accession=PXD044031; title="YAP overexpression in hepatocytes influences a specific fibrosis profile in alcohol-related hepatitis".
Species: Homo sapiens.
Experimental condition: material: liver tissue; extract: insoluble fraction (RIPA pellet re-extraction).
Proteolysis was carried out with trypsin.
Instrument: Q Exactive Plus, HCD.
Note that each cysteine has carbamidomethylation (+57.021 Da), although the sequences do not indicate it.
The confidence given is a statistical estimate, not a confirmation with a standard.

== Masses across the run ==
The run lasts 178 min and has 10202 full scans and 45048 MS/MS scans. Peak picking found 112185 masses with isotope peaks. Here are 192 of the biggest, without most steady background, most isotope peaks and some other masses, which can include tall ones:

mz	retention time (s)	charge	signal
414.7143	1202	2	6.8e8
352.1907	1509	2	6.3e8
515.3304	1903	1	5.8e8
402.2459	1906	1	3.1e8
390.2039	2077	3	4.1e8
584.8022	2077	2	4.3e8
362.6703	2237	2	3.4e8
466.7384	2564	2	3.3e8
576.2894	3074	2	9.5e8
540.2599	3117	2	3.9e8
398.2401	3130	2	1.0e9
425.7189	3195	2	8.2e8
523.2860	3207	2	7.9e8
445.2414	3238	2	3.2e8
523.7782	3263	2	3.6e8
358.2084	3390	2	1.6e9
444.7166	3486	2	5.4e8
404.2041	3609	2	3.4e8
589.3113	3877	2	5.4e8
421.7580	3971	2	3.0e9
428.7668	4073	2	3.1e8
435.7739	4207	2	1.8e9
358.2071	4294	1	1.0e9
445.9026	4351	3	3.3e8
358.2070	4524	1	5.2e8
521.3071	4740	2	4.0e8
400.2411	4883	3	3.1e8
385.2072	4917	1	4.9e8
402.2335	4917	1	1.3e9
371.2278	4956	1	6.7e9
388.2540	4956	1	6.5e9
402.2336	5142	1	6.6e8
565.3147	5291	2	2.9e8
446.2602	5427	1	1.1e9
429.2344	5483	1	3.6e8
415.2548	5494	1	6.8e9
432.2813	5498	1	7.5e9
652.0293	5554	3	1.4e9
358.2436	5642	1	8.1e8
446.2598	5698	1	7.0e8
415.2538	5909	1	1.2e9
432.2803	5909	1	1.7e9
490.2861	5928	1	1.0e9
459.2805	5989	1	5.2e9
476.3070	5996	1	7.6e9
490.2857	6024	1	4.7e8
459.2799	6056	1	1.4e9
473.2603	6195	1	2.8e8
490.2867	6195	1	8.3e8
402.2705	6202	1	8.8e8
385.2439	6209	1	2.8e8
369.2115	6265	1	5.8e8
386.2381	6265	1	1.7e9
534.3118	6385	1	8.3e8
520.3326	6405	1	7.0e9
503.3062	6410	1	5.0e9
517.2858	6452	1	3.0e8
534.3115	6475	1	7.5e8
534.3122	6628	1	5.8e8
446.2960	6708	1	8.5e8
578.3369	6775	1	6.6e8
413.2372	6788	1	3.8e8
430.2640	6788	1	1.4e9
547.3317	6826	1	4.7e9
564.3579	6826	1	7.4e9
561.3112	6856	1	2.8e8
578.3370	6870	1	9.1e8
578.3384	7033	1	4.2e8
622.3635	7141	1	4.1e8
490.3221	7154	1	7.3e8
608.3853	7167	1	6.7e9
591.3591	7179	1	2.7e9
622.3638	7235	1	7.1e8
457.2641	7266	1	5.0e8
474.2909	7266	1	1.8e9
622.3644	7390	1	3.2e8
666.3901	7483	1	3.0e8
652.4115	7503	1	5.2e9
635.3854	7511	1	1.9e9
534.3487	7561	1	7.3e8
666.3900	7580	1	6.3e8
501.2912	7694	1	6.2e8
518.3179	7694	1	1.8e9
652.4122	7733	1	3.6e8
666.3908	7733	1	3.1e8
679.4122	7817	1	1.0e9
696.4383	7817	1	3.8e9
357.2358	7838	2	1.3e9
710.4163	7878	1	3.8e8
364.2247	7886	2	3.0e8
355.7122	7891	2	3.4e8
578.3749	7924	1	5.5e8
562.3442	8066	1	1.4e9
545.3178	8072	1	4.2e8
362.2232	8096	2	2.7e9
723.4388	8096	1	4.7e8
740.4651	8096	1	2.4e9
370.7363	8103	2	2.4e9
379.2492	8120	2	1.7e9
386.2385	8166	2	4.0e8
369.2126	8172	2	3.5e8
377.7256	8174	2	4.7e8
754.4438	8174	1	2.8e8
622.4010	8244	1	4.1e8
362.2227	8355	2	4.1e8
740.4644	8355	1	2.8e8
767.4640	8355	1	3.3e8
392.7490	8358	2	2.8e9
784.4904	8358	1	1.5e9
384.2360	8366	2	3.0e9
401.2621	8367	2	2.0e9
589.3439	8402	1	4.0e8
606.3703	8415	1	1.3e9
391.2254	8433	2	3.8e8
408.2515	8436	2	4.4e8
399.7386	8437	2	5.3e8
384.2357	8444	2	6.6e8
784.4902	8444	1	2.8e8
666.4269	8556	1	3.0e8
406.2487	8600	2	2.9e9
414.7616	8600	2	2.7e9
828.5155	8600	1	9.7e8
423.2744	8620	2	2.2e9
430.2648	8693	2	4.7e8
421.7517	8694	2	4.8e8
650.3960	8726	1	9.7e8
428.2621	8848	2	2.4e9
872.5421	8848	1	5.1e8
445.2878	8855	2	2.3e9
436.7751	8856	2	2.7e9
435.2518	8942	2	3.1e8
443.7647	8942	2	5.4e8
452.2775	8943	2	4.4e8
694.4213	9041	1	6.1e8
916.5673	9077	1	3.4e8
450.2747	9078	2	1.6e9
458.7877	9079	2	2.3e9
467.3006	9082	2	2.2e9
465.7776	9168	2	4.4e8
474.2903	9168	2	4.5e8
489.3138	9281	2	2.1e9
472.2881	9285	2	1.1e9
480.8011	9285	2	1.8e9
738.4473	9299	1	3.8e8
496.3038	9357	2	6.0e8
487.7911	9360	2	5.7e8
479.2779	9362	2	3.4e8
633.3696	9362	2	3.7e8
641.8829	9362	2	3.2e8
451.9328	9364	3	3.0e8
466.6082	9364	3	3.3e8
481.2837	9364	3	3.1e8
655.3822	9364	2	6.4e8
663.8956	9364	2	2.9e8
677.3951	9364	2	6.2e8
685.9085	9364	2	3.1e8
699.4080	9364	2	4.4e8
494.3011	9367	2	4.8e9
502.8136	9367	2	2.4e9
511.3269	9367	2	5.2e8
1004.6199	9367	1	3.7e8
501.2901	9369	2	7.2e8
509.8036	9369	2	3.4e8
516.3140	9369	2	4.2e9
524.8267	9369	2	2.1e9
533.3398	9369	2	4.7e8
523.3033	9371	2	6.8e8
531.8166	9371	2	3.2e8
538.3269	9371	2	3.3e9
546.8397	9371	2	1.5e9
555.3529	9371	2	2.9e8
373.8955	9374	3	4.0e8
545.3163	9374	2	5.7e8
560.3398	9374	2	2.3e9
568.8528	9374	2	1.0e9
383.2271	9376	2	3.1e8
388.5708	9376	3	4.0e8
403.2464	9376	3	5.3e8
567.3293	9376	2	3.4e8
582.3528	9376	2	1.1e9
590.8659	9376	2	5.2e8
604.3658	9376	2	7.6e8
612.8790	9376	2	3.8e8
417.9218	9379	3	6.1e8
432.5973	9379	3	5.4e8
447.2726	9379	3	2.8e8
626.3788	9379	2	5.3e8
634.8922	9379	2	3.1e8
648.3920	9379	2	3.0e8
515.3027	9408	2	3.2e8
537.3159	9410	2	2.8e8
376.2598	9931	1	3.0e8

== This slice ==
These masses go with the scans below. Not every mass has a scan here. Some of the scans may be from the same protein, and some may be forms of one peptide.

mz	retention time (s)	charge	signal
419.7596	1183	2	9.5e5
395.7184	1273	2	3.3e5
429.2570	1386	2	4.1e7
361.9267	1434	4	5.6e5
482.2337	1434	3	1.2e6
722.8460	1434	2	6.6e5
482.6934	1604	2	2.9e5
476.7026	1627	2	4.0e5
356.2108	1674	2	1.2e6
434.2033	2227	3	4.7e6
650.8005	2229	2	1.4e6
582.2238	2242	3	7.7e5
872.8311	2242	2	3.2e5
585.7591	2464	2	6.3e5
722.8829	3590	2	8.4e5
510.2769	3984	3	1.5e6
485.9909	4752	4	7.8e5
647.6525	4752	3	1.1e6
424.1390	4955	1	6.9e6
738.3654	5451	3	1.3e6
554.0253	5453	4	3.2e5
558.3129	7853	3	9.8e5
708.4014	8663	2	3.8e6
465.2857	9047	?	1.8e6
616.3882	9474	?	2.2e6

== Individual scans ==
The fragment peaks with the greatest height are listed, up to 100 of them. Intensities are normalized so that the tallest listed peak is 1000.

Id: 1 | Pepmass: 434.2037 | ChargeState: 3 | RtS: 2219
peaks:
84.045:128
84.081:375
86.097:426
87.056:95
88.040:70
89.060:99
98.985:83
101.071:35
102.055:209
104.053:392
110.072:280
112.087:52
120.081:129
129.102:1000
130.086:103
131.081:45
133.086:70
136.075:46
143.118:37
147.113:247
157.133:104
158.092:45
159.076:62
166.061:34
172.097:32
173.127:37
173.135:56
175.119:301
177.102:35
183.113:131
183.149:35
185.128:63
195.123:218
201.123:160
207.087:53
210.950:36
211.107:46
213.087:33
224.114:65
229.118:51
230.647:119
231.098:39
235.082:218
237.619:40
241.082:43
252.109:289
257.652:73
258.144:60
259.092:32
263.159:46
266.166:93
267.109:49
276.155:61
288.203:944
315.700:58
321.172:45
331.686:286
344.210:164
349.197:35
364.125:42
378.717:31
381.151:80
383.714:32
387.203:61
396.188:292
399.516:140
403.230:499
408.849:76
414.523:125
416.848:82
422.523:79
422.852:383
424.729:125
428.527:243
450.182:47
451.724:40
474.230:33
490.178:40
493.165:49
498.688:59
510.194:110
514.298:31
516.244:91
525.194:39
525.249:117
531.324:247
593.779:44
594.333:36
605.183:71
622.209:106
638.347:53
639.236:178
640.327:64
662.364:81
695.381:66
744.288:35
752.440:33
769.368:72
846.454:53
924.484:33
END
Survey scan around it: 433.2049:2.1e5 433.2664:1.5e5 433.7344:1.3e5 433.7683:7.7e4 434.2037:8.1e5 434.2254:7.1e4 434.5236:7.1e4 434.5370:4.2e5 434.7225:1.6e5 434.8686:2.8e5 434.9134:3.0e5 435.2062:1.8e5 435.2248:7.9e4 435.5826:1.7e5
Marked peaks: 288.203 (y2); 403.230 (y3); 86.097 (immonium L/I); 104.053 (immonium M); 84.081 (immonium K-17); 175.119 (y1); 396.188 (y9(3+)); 252.109 (b2); 331.686 (y5(2+)); 110.072 (immonium H); 531.324 (y4); 428.527 (precursor-17(3+)); 235.082 (b2-17); 102.055 (immonium E); 639.236 (b5); 201.123 (int(DL-28)); 84.045 (immonium E-18); 525.249 (y8(2+)); 510.194 (b4); 622.209 (b5-17); 87.056 (a1); 266.166 (y4(2+)); 516.244 (y8-18(2+)); 662.364 (y5); 381.151 (b3); 257.652 (y4-17(2+)); 88.040 (immonium D); 224.114 (a2); 387.203 (y6-18(2+)); 498.688 (b8-17(2+)); 112.087 (immonium R-17); 229.118 (int(DL)); 267.109 (int(HE)); 493.165 (b4-17); 158.092 (y1-17); 593.779 (y9(2+)); 241.082 (int(EE-18)); 364.125 (b3-17); 451.724 (y7-18(2+)); 231.098 (int(EE-28)); 525.194 (int(HEEE)); 259.092 (int(EE)); 514.298 (y4-17)
Best hit: NHEEEMKDLR (prob. 0.99)
Source protein: Keratin, type I cytoskeletal 10 (KRT10, P13645) (or a close relative), a common contaminant

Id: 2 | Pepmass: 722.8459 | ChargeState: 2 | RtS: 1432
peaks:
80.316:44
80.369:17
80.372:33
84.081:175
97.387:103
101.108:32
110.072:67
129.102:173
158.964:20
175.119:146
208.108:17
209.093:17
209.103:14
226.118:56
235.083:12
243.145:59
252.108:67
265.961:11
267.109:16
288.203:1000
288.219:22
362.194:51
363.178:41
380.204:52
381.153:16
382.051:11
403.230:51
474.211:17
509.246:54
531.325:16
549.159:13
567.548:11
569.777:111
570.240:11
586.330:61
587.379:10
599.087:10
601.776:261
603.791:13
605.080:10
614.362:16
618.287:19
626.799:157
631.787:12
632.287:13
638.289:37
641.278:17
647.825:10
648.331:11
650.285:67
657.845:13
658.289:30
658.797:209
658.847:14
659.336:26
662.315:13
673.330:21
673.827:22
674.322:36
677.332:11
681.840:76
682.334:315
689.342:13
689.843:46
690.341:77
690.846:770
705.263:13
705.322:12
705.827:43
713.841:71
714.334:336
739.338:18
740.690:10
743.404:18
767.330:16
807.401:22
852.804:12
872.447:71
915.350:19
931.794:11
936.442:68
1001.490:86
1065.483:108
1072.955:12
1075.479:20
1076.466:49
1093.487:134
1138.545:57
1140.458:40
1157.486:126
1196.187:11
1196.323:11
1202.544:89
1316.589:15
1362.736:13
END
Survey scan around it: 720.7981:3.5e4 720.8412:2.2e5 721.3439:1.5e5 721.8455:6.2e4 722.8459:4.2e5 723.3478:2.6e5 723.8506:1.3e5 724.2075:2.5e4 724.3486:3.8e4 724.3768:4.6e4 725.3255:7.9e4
Compared with scan 1, the neutral mass is about 144.09 Da heavier. Shared peaks include scan 1's y1, y2, y3 and y4.
Marked peaks: 288.203 (y2); 690.846 (precursor-64(2+)); 714.334 (precursor-17(2+)); 601.776 (y9(2+)); 658.797 (y10(2+)); 84.081 (immonium K-17); 626.799 (y10-64(2+)); 175.119 (y1); 1093.487 (b9-64); 1157.486 (b9); 569.777 (y9-64(2+)); 1065.483 (y8); 1202.544 (y9); 1001.490 (y8-64); 713.841 (precursor-18(2+)); 872.447 (y7-64); 936.442 (y7); 252.108 (int(NH)); 650.285 (y10-17(2+)); 110.072 (immonium H); 243.145 (b2); 1138.545 (y9-64); 226.118 (b2-17); 509.246 (b4); 380.204 (b3); 362.194 (b3-18); 403.230 (y3); 363.178 (b3-17); 1140.458 (b9-17); 638.289 (b5); 101.108 (a1); 807.401 (y6); 739.338 (a6); 743.404 (y6-64); 267.109 (int(HE)); 531.325 (y4); 614.362 (y5-64); 767.330 (b6); 381.153 (int(NHE)); 1316.589 (y10); 570.240 (b9-18(2+))
Best hit: KNHEEEM(+15.99)KDLR (prob. 0.99)
Source protein: Keratin, type I cytoskeletal 10 (KRT10, P13645) (or a close relative), a common contaminant

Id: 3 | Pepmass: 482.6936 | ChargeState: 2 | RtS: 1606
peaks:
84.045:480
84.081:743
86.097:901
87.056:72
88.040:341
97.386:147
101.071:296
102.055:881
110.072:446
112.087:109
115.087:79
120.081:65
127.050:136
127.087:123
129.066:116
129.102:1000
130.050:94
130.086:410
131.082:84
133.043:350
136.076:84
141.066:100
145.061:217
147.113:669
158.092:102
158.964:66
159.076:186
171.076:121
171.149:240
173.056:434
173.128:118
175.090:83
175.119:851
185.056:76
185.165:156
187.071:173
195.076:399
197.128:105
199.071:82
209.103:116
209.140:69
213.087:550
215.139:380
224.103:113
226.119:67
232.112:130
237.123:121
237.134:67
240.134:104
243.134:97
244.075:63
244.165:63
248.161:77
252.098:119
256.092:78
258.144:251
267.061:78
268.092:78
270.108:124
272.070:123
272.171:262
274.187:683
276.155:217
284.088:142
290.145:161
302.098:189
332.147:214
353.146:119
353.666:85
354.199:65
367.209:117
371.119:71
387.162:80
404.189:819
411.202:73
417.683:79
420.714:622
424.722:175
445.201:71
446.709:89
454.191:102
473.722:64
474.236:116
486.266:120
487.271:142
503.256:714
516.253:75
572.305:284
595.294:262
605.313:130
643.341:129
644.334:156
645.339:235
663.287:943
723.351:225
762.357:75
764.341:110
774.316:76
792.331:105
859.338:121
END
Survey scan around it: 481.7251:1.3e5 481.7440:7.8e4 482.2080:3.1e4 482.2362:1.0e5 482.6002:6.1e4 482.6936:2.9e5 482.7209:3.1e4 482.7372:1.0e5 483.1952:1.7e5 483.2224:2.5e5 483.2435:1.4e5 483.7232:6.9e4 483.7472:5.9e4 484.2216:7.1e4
Marked peaks: 663.287 (y5); 102.055 (immonium E); 175.119 (y1); 404.189 (y3); 503.256 (y4); 84.045 (immonium E-18); 173.056 (b2); 133.043 (immonium C(cam)); 88.040 (a1); 145.061 (a2); 332.147 (y5(2+)); 302.098 (b3); 290.145 (y2); 284.088 (b3-18); 112.087 (immonium R-17); 792.331 (y6); 158.092 (y1-17); 387.162 (y3-17); 774.316 (y6-18); 87.056 (immonium N)
Best hit: N(+0.98)GECVNDR (prob. 0.98)
Source protein: Fibrillin-1 (FBN1, P35555)

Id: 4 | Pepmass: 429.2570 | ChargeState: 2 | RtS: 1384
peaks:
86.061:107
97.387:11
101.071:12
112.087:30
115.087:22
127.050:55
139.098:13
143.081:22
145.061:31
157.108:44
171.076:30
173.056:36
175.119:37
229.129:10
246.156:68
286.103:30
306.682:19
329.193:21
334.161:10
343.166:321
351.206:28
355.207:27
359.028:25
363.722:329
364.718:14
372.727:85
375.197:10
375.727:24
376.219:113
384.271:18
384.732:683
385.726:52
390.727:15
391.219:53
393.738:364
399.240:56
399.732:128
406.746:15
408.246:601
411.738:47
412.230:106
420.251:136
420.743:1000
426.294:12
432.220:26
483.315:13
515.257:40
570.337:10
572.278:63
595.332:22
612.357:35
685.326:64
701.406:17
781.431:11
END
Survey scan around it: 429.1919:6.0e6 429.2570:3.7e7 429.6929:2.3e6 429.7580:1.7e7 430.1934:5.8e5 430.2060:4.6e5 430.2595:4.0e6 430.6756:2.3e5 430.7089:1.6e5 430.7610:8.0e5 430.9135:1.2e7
Marked peaks: 420.743 (precursor-17(2+)); 420.251 (precursor-18(2+)); 246.156 (y2); 157.108 (y1-18); 175.119 (y1); 612.357 (b5); 112.087 (immonium R-17); 351.206 (y6(2+)); 432.220 (y4); 595.332 (b5-17); 306.682 (b5(2+)); 701.406 (y6); 483.315 (b4); 426.294 (b3); 229.129 (y2-17); 375.197 (y3)
Best hit: RLRGEAR (prob. 0.98)
Source protein: LEM domain-containing protein 2 (LEMD2, Q8NC56)

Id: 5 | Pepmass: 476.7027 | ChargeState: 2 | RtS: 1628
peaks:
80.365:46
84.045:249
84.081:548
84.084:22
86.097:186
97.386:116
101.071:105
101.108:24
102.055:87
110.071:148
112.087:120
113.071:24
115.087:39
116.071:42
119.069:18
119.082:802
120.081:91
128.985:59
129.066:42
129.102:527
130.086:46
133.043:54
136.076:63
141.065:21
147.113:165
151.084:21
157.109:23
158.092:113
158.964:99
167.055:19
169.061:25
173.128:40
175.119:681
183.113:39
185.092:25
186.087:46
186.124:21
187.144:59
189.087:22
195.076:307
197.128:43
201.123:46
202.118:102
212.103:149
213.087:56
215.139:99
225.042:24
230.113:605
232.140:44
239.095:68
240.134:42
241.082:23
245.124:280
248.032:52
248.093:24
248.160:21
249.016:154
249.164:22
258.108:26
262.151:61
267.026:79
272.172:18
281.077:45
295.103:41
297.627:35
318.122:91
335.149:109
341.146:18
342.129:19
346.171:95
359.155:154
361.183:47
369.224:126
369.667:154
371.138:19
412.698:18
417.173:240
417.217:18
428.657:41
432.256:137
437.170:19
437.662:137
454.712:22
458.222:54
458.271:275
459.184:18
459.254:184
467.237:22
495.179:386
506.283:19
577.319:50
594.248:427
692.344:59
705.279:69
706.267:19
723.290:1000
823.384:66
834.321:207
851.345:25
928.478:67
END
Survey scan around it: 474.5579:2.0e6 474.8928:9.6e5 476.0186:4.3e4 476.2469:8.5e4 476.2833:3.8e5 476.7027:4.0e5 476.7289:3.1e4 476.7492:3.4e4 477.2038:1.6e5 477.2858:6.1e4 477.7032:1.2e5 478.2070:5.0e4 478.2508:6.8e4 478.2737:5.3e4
Marked peaks: 723.290 (y5); 175.119 (y1); 230.113 (b2); 594.248 (y4); 495.179 (y3); 84.045 (immonium E-18); 417.173 (y6-18(2+)); 834.321 (y6-17); 359.155 (b3); 212.103 (b2-18); 112.087 (immonium R-17); 158.092 (y1-17); 335.149 (y2); 101.071 (immonium Q); 202.118 (a2); 318.122 (y2-17); 102.055 (immonium E); 705.279 (y5-18); 213.087 (b2-17); 458.222 (b4); 133.043 (immonium C(cam)); 297.627 (y4(2+)); 851.345 (y6); 157.109 (y1-18); 342.129 (b3-17); 706.267 (y5-17); 341.146 (b3-18)
Best hit: TQEVCCR (prob. 0.99)
Source protein: Latent-transforming growth factor beta-binding protein 4 (LTBP4, Q8N2S1)

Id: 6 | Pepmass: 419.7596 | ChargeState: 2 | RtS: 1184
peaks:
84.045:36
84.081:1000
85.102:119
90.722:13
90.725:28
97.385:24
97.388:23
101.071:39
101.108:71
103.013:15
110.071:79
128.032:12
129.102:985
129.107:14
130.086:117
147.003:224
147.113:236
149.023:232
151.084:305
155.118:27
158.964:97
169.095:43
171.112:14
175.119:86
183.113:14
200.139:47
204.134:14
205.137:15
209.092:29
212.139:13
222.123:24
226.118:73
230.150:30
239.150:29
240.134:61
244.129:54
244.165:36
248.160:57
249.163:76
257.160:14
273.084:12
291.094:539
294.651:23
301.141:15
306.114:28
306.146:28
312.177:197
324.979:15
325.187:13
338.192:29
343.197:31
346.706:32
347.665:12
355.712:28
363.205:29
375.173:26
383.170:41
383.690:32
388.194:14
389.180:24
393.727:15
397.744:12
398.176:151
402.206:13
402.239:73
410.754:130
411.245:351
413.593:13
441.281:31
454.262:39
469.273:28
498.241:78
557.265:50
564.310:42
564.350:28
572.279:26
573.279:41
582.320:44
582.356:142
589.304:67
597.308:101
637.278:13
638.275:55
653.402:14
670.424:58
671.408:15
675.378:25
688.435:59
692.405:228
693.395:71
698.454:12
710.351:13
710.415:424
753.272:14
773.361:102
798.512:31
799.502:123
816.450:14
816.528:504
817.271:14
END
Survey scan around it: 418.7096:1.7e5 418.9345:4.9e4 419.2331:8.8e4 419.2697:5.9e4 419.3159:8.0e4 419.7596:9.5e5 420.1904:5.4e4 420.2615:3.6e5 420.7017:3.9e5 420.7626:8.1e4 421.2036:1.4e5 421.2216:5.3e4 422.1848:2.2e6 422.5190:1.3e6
Marked peaks: none
Best hit: unassigned

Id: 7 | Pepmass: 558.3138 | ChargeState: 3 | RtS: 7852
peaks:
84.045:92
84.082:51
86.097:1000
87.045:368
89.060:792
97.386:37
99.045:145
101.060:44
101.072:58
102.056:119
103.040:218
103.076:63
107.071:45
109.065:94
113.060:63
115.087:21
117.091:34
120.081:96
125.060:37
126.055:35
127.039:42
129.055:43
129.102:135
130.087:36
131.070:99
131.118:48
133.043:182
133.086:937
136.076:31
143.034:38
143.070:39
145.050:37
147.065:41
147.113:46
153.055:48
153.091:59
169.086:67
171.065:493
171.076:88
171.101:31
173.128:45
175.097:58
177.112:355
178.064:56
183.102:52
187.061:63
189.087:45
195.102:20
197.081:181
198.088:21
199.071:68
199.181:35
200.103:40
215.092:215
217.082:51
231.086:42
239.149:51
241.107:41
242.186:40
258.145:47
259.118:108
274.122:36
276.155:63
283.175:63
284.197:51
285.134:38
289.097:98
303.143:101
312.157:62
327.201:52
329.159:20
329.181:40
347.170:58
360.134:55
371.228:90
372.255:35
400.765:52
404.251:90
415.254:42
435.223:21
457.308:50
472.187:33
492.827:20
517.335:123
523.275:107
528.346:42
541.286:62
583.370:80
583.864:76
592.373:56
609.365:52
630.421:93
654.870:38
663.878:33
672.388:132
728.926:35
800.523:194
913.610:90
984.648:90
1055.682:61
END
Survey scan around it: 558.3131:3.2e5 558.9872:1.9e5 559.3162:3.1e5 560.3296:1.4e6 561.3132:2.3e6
Marked peaks: 86.097 (immonium L/I); 800.523 (y7); 133.043 (immonium C(cam)); 129.102 (y1-18); 672.388 (y12(2+)); 517.335 (y4); 102.056 (a1); 630.421 (y5); 84.045 (immonium E-18); 371.228 (int(LKE)); 404.251 (y3); 913.610 (y8); 984.648 (y9); 583.370 (y11-18(2+)); 583.864 (y11-17(2+)); 199.071 (b2-18); 276.155 (y2); 312.157 (b3-18); 1055.682 (y10); 101.072 (immonium Q); 592.373 (y11(2+)); 360.134 (int(CQA)); 400.765 (y7(2+)); 84.082 (immonium K-17); 217.082 (b2); 284.197 (int(LGL)); 457.308 (y8(2+)); 258.145 (y2-18); 147.113 (y1); 189.087 (a2); 528.346 (y10(2+)); 130.087 (y1-17); 728.926 (y13(2+)); 372.255 (y6(2+)); 663.878 (y12-17(2+)); 472.187 (b4-18); 492.827 (y9(2+))
Best hit: ESLCQAALGLILKEK (prob. 0.99)
Source protein: Methylcrotonoyl-CoA carboxylase subunit alpha, mitochondrial (MCCC1, Q96RQ3)

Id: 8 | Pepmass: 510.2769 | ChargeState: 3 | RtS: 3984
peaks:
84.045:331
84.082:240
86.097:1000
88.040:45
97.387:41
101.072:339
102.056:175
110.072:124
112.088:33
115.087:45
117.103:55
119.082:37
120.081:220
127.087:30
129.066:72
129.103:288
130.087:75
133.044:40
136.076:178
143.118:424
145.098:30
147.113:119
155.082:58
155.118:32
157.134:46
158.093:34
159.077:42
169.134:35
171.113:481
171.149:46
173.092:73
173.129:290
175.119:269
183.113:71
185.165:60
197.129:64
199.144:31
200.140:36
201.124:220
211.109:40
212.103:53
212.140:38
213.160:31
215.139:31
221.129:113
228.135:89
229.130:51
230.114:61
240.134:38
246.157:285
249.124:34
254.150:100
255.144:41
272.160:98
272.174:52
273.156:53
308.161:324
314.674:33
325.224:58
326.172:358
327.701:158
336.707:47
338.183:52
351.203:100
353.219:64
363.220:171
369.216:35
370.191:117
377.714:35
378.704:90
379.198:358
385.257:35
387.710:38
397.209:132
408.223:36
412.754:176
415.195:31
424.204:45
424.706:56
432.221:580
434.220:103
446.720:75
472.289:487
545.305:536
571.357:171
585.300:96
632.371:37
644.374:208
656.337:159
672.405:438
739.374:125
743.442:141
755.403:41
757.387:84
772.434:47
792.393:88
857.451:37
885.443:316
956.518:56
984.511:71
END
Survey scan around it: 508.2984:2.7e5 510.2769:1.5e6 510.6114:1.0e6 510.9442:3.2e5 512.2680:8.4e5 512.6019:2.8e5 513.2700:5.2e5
Marked peaks: 86.097 (immonium L/I); 432.221 (y4); 545.305 (y5); 171.113 (b2); 143.118 (a2); 379.198 (b7(2+)); 101.072 (immonium Q); 84.045 (immonium E-18); 885.443 (b8); 246.157 (y2); 175.119 (y1); 644.374 (y6); 102.056 (immonium E); 656.337 (b6); 739.374 (b7-18); 370.191 (b7-18(2+)); 434.220 (b8-18(2+)); 585.300 (b5); 228.135 (int(QV)); 757.387 (b7); 173.092 (int(AT)); 984.511 (b9); 230.114 (int(TQ)); 185.165 (int(VL-28)); 155.082 (int(AT-18)); 956.518 (a9); 212.103 (int(TQ-18)); 273.156 (y5(2+)); 229.130 (y2-17); 772.434 (y7); 755.403 (y7-17); 857.451 (a8); 200.140 (int(QV-28)); 377.714 (y7-18(2+)); 158.093 (y1-17); 112.088 (immonium R-17); 213.160 (int(VL)); 415.195 (y4-17); 145.098 (int(AT-28))
Best hit: AVREEATQVLGEAR (prob. 0.90)
Source protein: 7-alpha-hydroxycholest-4-en-3-one 12-alpha-hydroxylase (CYP8B1, Q9UNU6)

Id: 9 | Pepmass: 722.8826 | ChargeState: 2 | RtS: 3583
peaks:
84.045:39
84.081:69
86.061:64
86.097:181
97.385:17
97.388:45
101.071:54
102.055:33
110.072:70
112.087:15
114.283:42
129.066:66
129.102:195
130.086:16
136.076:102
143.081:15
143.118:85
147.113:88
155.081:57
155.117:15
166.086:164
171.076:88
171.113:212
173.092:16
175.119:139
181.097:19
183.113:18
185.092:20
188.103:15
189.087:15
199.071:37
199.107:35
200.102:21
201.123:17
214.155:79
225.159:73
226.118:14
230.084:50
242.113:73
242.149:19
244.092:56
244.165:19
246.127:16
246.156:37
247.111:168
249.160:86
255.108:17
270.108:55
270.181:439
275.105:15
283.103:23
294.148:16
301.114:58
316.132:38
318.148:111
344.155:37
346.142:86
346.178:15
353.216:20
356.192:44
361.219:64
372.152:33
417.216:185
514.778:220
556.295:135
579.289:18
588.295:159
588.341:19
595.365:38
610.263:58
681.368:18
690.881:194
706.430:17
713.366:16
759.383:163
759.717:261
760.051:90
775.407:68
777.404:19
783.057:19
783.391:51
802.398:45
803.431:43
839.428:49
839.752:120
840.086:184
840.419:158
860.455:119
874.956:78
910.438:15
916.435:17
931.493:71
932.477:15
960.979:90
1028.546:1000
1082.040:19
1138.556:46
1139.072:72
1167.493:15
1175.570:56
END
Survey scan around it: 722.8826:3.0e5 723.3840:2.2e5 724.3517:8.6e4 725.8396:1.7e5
Marked peaks: 1028.546 (y10); 270.181 (b3); 514.778 (y10(2+)); 171.113 (b2); 690.881 (precursor-64(2+)); 417.216 (b4); 588.295 (y11(2+)); 175.119 (y1); 556.295 (y11-64(2+)); 860.455 (y8); 318.148 (int(AVM(+15.99))); 143.118 (a2); 931.493 (y9); 361.219 (y3); 101.071 (immonium Q); 356.192 (int(QQV)); 803.431 (y7); 84.045 (immonium Q-17); 316.132 (int(M(+15.99)PA)); 344.155 (int(SQQ)); 353.216 (b4-64); 588.341 (y5); 579.289 (y11-18(2+)); 112.087 (immonium R-17); 226.118 (int(PAG))
Best hit: VAVM(+15.99)PAGSQQVSVR (prob. 0.99)
Source protein: Starch-binding domain-containing protein 1 (STBD1, O95210)

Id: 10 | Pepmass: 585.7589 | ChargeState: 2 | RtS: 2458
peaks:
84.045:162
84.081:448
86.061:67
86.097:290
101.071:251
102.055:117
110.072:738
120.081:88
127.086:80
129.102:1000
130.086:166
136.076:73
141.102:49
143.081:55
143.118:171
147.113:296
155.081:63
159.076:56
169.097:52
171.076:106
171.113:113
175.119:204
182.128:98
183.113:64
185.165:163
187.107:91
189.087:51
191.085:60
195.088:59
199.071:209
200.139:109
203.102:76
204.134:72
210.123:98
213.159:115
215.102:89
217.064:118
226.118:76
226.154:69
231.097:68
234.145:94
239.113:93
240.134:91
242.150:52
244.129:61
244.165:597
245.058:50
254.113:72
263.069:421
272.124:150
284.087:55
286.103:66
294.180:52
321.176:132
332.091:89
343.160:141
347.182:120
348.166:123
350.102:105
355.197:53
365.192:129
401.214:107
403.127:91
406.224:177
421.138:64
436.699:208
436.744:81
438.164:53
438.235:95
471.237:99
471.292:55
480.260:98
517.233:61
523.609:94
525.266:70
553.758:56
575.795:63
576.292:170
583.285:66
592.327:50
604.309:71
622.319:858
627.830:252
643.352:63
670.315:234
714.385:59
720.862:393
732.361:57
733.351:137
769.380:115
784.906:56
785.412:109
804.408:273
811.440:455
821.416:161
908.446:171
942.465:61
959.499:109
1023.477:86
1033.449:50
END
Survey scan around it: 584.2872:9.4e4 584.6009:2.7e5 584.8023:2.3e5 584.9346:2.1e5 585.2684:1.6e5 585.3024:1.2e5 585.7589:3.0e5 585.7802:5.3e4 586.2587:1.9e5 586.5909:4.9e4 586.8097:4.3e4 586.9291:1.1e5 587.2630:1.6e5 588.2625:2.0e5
Marked peaks: 129.102 (y1-18); 622.319 (y6); 84.081 (immonium K-17); 263.069 (b2); 147.113 (y1); 101.071 (immonium Q); 199.071 (b2-64); 908.446 (y9); 130.086 (y1-17); 84.045 (immonium Q-17); 821.416 (y8); 733.351 (y7-17); 350.102 (b3); 438.235 (y4); 403.127 (b4-18); 332.091 (b3-18); 120.081 (immonium F); 1023.477 (y10); 604.309 (y6-18); 525.266 (y5); 286.103 (b3-64); 421.138 (b4); 732.361 (y7-18); 553.758 (precursor-64(2+)); 294.180 (y2); 245.058 (b2-18)
Best hit: M(+15.99)DSAQPSGSFK (prob. 0.99)
Source protein: L-serine dehydratase/L-threonine deaminase (SDS, P20132)
Further peaks fit a co-eluting peptide: QVHPDTGISSK/2 at m/z 584.80, with 234.145 (y2); 321.176 (y3); 365.192 (b3); 592.327 (y6); 804.408 (y8)

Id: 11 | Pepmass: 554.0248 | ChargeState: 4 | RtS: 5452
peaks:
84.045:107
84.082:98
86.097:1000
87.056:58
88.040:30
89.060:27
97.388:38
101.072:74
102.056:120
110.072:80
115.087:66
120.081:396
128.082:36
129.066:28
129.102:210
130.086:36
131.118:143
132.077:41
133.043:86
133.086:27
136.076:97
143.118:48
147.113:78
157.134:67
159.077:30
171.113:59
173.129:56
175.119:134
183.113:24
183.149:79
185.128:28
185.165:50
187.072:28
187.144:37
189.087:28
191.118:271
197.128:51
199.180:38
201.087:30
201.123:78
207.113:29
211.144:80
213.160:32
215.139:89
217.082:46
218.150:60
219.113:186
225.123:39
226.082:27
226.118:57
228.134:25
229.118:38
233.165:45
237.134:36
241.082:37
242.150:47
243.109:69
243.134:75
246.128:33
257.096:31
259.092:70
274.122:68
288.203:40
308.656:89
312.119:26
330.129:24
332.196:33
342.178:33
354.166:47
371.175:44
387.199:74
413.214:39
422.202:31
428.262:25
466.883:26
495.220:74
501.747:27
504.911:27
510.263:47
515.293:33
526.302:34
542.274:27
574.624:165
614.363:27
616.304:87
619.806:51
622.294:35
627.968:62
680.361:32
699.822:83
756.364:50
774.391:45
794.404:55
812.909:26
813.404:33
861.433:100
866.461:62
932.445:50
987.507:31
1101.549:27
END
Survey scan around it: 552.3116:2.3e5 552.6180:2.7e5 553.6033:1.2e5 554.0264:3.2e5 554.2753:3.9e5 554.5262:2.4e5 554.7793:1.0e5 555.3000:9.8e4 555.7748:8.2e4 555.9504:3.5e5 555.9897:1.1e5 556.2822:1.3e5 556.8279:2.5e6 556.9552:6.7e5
Marked peaks: 86.097 (immonium L/I); 120.081 (immonium F); 191.118 (a2); 219.113 (b2); 574.624 (y15(3+)); 175.119 (y1); 861.433 (y15(2+)); 84.082 (immonium K-17); 133.043 (immonium C(cam)); 699.822 (y12(2+)); 110.072 (immonium H); 211.144 (int(PL)); 183.149 (int(PL-28)); 387.199 (y3); 274.122 (int(LC)); 627.968 (y16(3+)); 87.056 (immonium N); 619.806 (y11(2+)); 932.445 (y16-18(2+)); 756.364 (y13(2+)); 774.391 (y6); 371.175 (int(LCP)); 332.196 (b3); 246.128 (int(LC-28)); 813.404 (y14(2+)+i); 515.293 (y4); 987.507 (y9); 88.040 (immonium D); 542.274 (y14(3+)); 1101.549 (y10); 614.363 (y5); 812.909 (y14(2+)); 466.883 (y12(3+))
Best hit: AFLCPLICHNGGVCVKPDR (prob. 0.99)
Source protein: a variant or close relative of Latent-transforming growth factor beta-binding protein 4 (LTBP4, Q8N2S1)

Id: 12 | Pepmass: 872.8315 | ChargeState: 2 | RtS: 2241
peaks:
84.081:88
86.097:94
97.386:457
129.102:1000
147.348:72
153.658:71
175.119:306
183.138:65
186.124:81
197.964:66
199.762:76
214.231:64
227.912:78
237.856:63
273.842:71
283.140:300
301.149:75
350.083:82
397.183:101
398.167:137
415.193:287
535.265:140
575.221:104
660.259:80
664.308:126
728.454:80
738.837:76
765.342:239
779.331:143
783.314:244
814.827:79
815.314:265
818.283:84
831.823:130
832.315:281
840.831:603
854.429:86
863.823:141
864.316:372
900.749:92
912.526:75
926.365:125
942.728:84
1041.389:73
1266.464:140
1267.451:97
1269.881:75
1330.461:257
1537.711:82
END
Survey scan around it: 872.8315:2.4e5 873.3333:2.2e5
Marked peaks: 840.831 (precursor-64(2+)); 864.316 (precursor-17(2+)); 175.119 (y1); 283.140 (b3-18); 415.193 (b4); 815.314 (y13(2+)); 1330.461 (y10); 783.314 (y13-64(2+)); 779.331 (y6); 863.823 (precursor-18(2+)); 535.265 (y4); 1266.464 (y10-64); 398.167 (b4-17); 664.308 (y5); 926.365 (y7); 575.221 (b5); 397.183 (b4-18); 86.097 (immonium L/I); 84.081 (immonium K-17); 301.149 (b3); 1041.389 (y8)
Best hit: DGKNCEDM(+15.99)DECSIR (prob. 0.99)
Source protein: Fibrillin-1 (FBN1, P35555)

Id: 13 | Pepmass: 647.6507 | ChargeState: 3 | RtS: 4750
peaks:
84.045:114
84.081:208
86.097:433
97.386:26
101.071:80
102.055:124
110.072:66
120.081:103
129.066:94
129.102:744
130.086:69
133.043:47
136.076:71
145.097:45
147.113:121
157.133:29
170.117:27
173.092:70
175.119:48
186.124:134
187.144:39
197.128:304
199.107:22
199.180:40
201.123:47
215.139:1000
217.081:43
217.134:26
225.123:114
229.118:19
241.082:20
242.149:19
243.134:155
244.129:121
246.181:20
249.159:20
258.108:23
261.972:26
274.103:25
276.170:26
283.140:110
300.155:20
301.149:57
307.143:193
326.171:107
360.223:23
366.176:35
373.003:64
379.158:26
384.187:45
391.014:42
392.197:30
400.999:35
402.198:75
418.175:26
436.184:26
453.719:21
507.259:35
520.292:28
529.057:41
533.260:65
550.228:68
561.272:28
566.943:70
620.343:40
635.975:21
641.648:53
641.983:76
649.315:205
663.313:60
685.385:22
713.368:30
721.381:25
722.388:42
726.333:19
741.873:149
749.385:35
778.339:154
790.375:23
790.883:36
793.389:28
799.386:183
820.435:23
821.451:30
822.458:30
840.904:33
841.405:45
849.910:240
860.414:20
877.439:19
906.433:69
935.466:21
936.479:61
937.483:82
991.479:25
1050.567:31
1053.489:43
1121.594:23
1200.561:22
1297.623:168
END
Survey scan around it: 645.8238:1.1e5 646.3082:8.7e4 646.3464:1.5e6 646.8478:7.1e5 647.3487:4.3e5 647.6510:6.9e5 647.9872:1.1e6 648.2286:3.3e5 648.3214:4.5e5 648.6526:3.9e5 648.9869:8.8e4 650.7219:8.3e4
Marked peaks: 215.139 (a2); 129.102 (y1-18); 86.097 (immonium L/I); 849.910 (y14(2+)); 84.081 (immonium K-17); 649.315 (y10(2+)); 307.143 (y2); 799.386 (y13(2+)); 1297.623 (y10); 243.134 (b2); 778.339 (y6); 741.873 (y12(2+)); 186.124 (int(GK)); 102.055 (a1); 147.113 (y1); 244.129 (int(KD)); 84.045 (immonium E-18); 225.123 (b2-18); 326.171 (b3-18); 120.081 (immonium F); 641.983 (precursor-18(3+)+i); 402.198 (int(TN(+0.98)GK)); 566.943 (y14(3+)); 906.433 (y7); 130.086 (y1-17); 550.228 (y4); 533.260 (y13(3+)); 663.313 (y5); 301.149 (int(N(+0.98)GK)); 641.648 (precursor-18(3+)); 133.043 (immonium C(cam)); 201.123 (int(DI-28)); 841.405 (y14-18(2+)+i); 217.081 (int(TN(+0.98))); 790.883 (y13-18(2+)+i); 840.904 (y14-18(2+)); 713.368 (y11(2+)); 392.197 (int(PFF)); 520.292 (int(KPFF)); 418.175 (y3-18); 436.184 (y3); 276.170 (int(FK)); 274.103 (int(TN(+0.98)G)); 790.375 (y13-18(2+)); 1200.561 (y9); 453.719 (y7(2+)); 229.118 (int(DI))
Best hit: EITN(+0.98)GKPFFKDINECK (prob. 0.99)
Source protein: Fibrillin-1 (FBN1, P35555)

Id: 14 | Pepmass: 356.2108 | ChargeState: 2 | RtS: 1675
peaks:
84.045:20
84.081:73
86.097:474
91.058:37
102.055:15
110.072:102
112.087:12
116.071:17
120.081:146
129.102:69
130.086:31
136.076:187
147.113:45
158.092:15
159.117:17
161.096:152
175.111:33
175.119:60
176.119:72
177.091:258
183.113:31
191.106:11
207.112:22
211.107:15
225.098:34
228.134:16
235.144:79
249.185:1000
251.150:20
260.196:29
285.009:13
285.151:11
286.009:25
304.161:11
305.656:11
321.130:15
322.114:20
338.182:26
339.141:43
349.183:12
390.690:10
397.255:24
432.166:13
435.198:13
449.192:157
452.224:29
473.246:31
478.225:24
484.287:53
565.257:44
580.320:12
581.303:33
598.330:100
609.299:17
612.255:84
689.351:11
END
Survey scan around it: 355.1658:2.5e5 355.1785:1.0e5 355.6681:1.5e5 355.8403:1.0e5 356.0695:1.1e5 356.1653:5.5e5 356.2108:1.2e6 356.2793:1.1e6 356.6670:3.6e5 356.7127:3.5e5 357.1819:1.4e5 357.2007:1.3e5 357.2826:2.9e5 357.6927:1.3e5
Marked peaks: 86.097 (immonium L/I); 110.072 (immonium H); 84.081 (immonium K-17); 129.102 (y1-18); 147.113 (y1); 130.086 (y1-17); 260.196 (y2); 452.224 (b5); 397.255 (y3)
Best hit: SGLGHLK (prob. 0.85); alternatively none of these (prob. 0.15)
Source protein: Putative Polycomb group protein ASXL3 (ASXL3, Q9C0F0)

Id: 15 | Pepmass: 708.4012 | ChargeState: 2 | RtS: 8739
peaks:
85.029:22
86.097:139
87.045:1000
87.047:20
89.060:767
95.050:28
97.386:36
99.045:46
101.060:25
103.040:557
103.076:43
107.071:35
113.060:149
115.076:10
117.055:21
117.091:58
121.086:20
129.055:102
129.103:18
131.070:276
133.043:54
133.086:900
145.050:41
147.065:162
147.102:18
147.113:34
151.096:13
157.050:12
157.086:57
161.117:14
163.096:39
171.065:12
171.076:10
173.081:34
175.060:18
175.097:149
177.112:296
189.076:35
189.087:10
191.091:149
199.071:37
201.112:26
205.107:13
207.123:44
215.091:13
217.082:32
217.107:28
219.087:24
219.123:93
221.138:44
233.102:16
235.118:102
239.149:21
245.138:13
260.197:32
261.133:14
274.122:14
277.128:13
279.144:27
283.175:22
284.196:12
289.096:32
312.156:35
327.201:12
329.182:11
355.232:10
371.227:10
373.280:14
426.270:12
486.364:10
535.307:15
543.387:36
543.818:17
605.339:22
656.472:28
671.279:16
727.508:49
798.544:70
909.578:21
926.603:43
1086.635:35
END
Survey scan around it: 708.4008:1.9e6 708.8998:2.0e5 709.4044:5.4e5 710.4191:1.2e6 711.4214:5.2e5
Relative to scan 7, the neutral mass is about 257.13 Da lighter. The peaks in common include scan 7's b2 and y1. Moved by the same mass: that scan's y4 to 260.197 (y2 here), y5 to 373.280 (y3 here), y7 to 543.387 (y5 here), y8 to 656.472 (y6 here), y9 to 727.508 (y7 here).
Marked peaks: 86.097 (immonium L/I); 798.544 (y8); 133.043 (immonium C(cam)); 727.508 (y7); 926.603 (y9); 199.071 (b2-18); 543.387 (y5); 1086.635 (y10); 312.156 (b3-18); 147.113 (y1); 260.197 (y2); 217.082 (b2); 656.472 (y6); 909.578 (y9-17); 129.103 (y1-18); 543.818 (y10(2+)); 671.279 (b6-18); 535.307 (y10-17(2+)); 373.280 (y3); 189.087 (a2); 486.364 (y4)
Best hit: ESLCQAALGLILK (prob. 0.90)
Source protein: Methylcrotonoyl-CoA carboxylase subunit alpha, mitochondrial (MCCC1, Q96RQ3)

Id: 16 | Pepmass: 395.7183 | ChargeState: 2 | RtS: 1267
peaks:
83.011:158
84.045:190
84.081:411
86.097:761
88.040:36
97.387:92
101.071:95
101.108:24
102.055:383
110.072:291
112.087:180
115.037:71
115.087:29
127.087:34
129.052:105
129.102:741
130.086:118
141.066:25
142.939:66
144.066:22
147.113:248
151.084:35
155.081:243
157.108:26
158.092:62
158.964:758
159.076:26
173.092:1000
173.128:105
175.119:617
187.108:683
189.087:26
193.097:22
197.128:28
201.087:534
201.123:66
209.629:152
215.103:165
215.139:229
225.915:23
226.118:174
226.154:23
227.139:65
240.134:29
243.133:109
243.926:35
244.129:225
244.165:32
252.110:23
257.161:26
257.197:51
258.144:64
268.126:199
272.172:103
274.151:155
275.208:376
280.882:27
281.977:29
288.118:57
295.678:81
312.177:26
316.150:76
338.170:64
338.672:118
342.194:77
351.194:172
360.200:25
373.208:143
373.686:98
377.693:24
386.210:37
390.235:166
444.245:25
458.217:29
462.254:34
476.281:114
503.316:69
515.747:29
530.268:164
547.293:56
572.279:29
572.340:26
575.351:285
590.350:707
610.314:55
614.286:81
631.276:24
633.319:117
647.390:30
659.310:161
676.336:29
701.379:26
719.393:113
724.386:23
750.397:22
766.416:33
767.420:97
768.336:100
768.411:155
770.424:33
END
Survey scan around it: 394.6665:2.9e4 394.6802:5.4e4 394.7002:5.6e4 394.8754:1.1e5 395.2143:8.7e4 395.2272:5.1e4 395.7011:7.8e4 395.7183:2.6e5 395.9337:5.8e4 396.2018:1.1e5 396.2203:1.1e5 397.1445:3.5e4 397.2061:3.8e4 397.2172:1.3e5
Marked peaks: 173.092 (a2); 86.097 (immonium L/I); 129.102 (y1-18); 590.350 (y5); 201.087 (b2); 84.081 (immonium K-17); 102.055 (immonium E); 275.208 (y2); 147.113 (y1); 84.045 (immonium E-18); 351.194 (y6-18(2+)); 390.235 (y3); 373.208 (y3-17); 130.086 (y1-17); 719.393 (y6); 295.678 (y5(2+)); 316.150 (int(SID)); 503.316 (y4); 288.118 (b3); 257.197 (y2-18); 88.040 (immonium D); 572.340 (y5-18); 701.379 (y6-18); 444.245 (int(SIDK)); 360.200 (y6(2+)); 101.108 (immonium K)
Best hit: AESIDKK (prob. 0.98)
Source protein: Charged multivesicular body protein 5 (CHMP5, Q9NZZ3)

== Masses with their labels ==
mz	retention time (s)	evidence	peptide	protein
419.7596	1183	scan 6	unknown	-
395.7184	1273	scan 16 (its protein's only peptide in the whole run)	AESIDKK	CHMP5 (rests on one peptide)
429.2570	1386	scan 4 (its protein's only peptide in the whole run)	RLRGEAR	LEMD2 (rests on one peptide)
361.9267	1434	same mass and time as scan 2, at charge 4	KNHEEEM(+15.99)KDLR	KRT10 (or a close relative), a contaminant
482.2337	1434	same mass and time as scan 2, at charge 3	KNHEEEM(+15.99)KDLR	KRT10 (or a close relative), a contaminant
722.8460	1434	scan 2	KNHEEEM(+15.99)KDLR	KRT10 (or a close relative), a contaminant
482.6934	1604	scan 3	N(+0.98)GECVNDR	FBN1
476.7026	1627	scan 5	TQEVCCR	LTBP4
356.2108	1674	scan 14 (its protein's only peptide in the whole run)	SGLGHLK	ASXL3 (rests on one peptide)
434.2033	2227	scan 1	NHEEEMKDLR	KRT10 (or a close relative), a contaminant
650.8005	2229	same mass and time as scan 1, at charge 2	NHEEEMKDLR	KRT10 (or a close relative), a contaminant
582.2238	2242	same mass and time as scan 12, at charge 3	DGKNCEDM(+15.99)DECSIR	FBN1
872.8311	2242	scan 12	DGKNCEDM(+15.99)DECSIR	FBN1
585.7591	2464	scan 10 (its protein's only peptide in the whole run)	M(+15.99)DSAQPSGSFK	SDS (rests on one peptide)
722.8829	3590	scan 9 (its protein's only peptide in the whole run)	VAVM(+15.99)PAGSQQVSVR	STBD1 (rests on one peptide)
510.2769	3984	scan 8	AVREEATQVLGEAR	CYP8B1
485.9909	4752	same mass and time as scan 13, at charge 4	EITN(+0.98)GKPFFKDINECK	FBN1
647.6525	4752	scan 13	EITN(+0.98)GKPFFKDINECK	FBN1
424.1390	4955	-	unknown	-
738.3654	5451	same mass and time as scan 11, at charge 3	AFLCPLICHNGGVCVKPDR	a variant or close relative of LTBP4
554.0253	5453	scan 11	AFLCPLICHNGGVCVKPDR	a variant or close relative of LTBP4
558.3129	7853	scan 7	ESLCQAALGLILKEK	MCCC1
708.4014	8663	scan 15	ESLCQAALGLILK	MCCC1
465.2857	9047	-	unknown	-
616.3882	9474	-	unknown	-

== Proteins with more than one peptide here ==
- Scans 1 and 2: 2 peptides of Keratin, type I cytoskeletal 10 (KRT10, P13645), a common contaminant. These scans cover residues 285-295 of its 584 residues.
- Scans 3, 12 and 13: 3 peptides of Fibrillin-1 (FBN1, P35555). These scans cover residues 566-579, 1018-1033 and 2415-2422 of its 2871 residues.
- Scans 5 and 11: 2 peptides of Latent-transforming growth factor beta-binding protein 4 (LTBP4, Q8N2S1) or of its close relatives.
- Scans 7 and 15: 2 peptides of Methylcrotonoyl-CoA carboxylase subunit alpha, mitochondrial (MCCC1, Q96RQ3). These scans cover residues 506-520 of its 725 residues.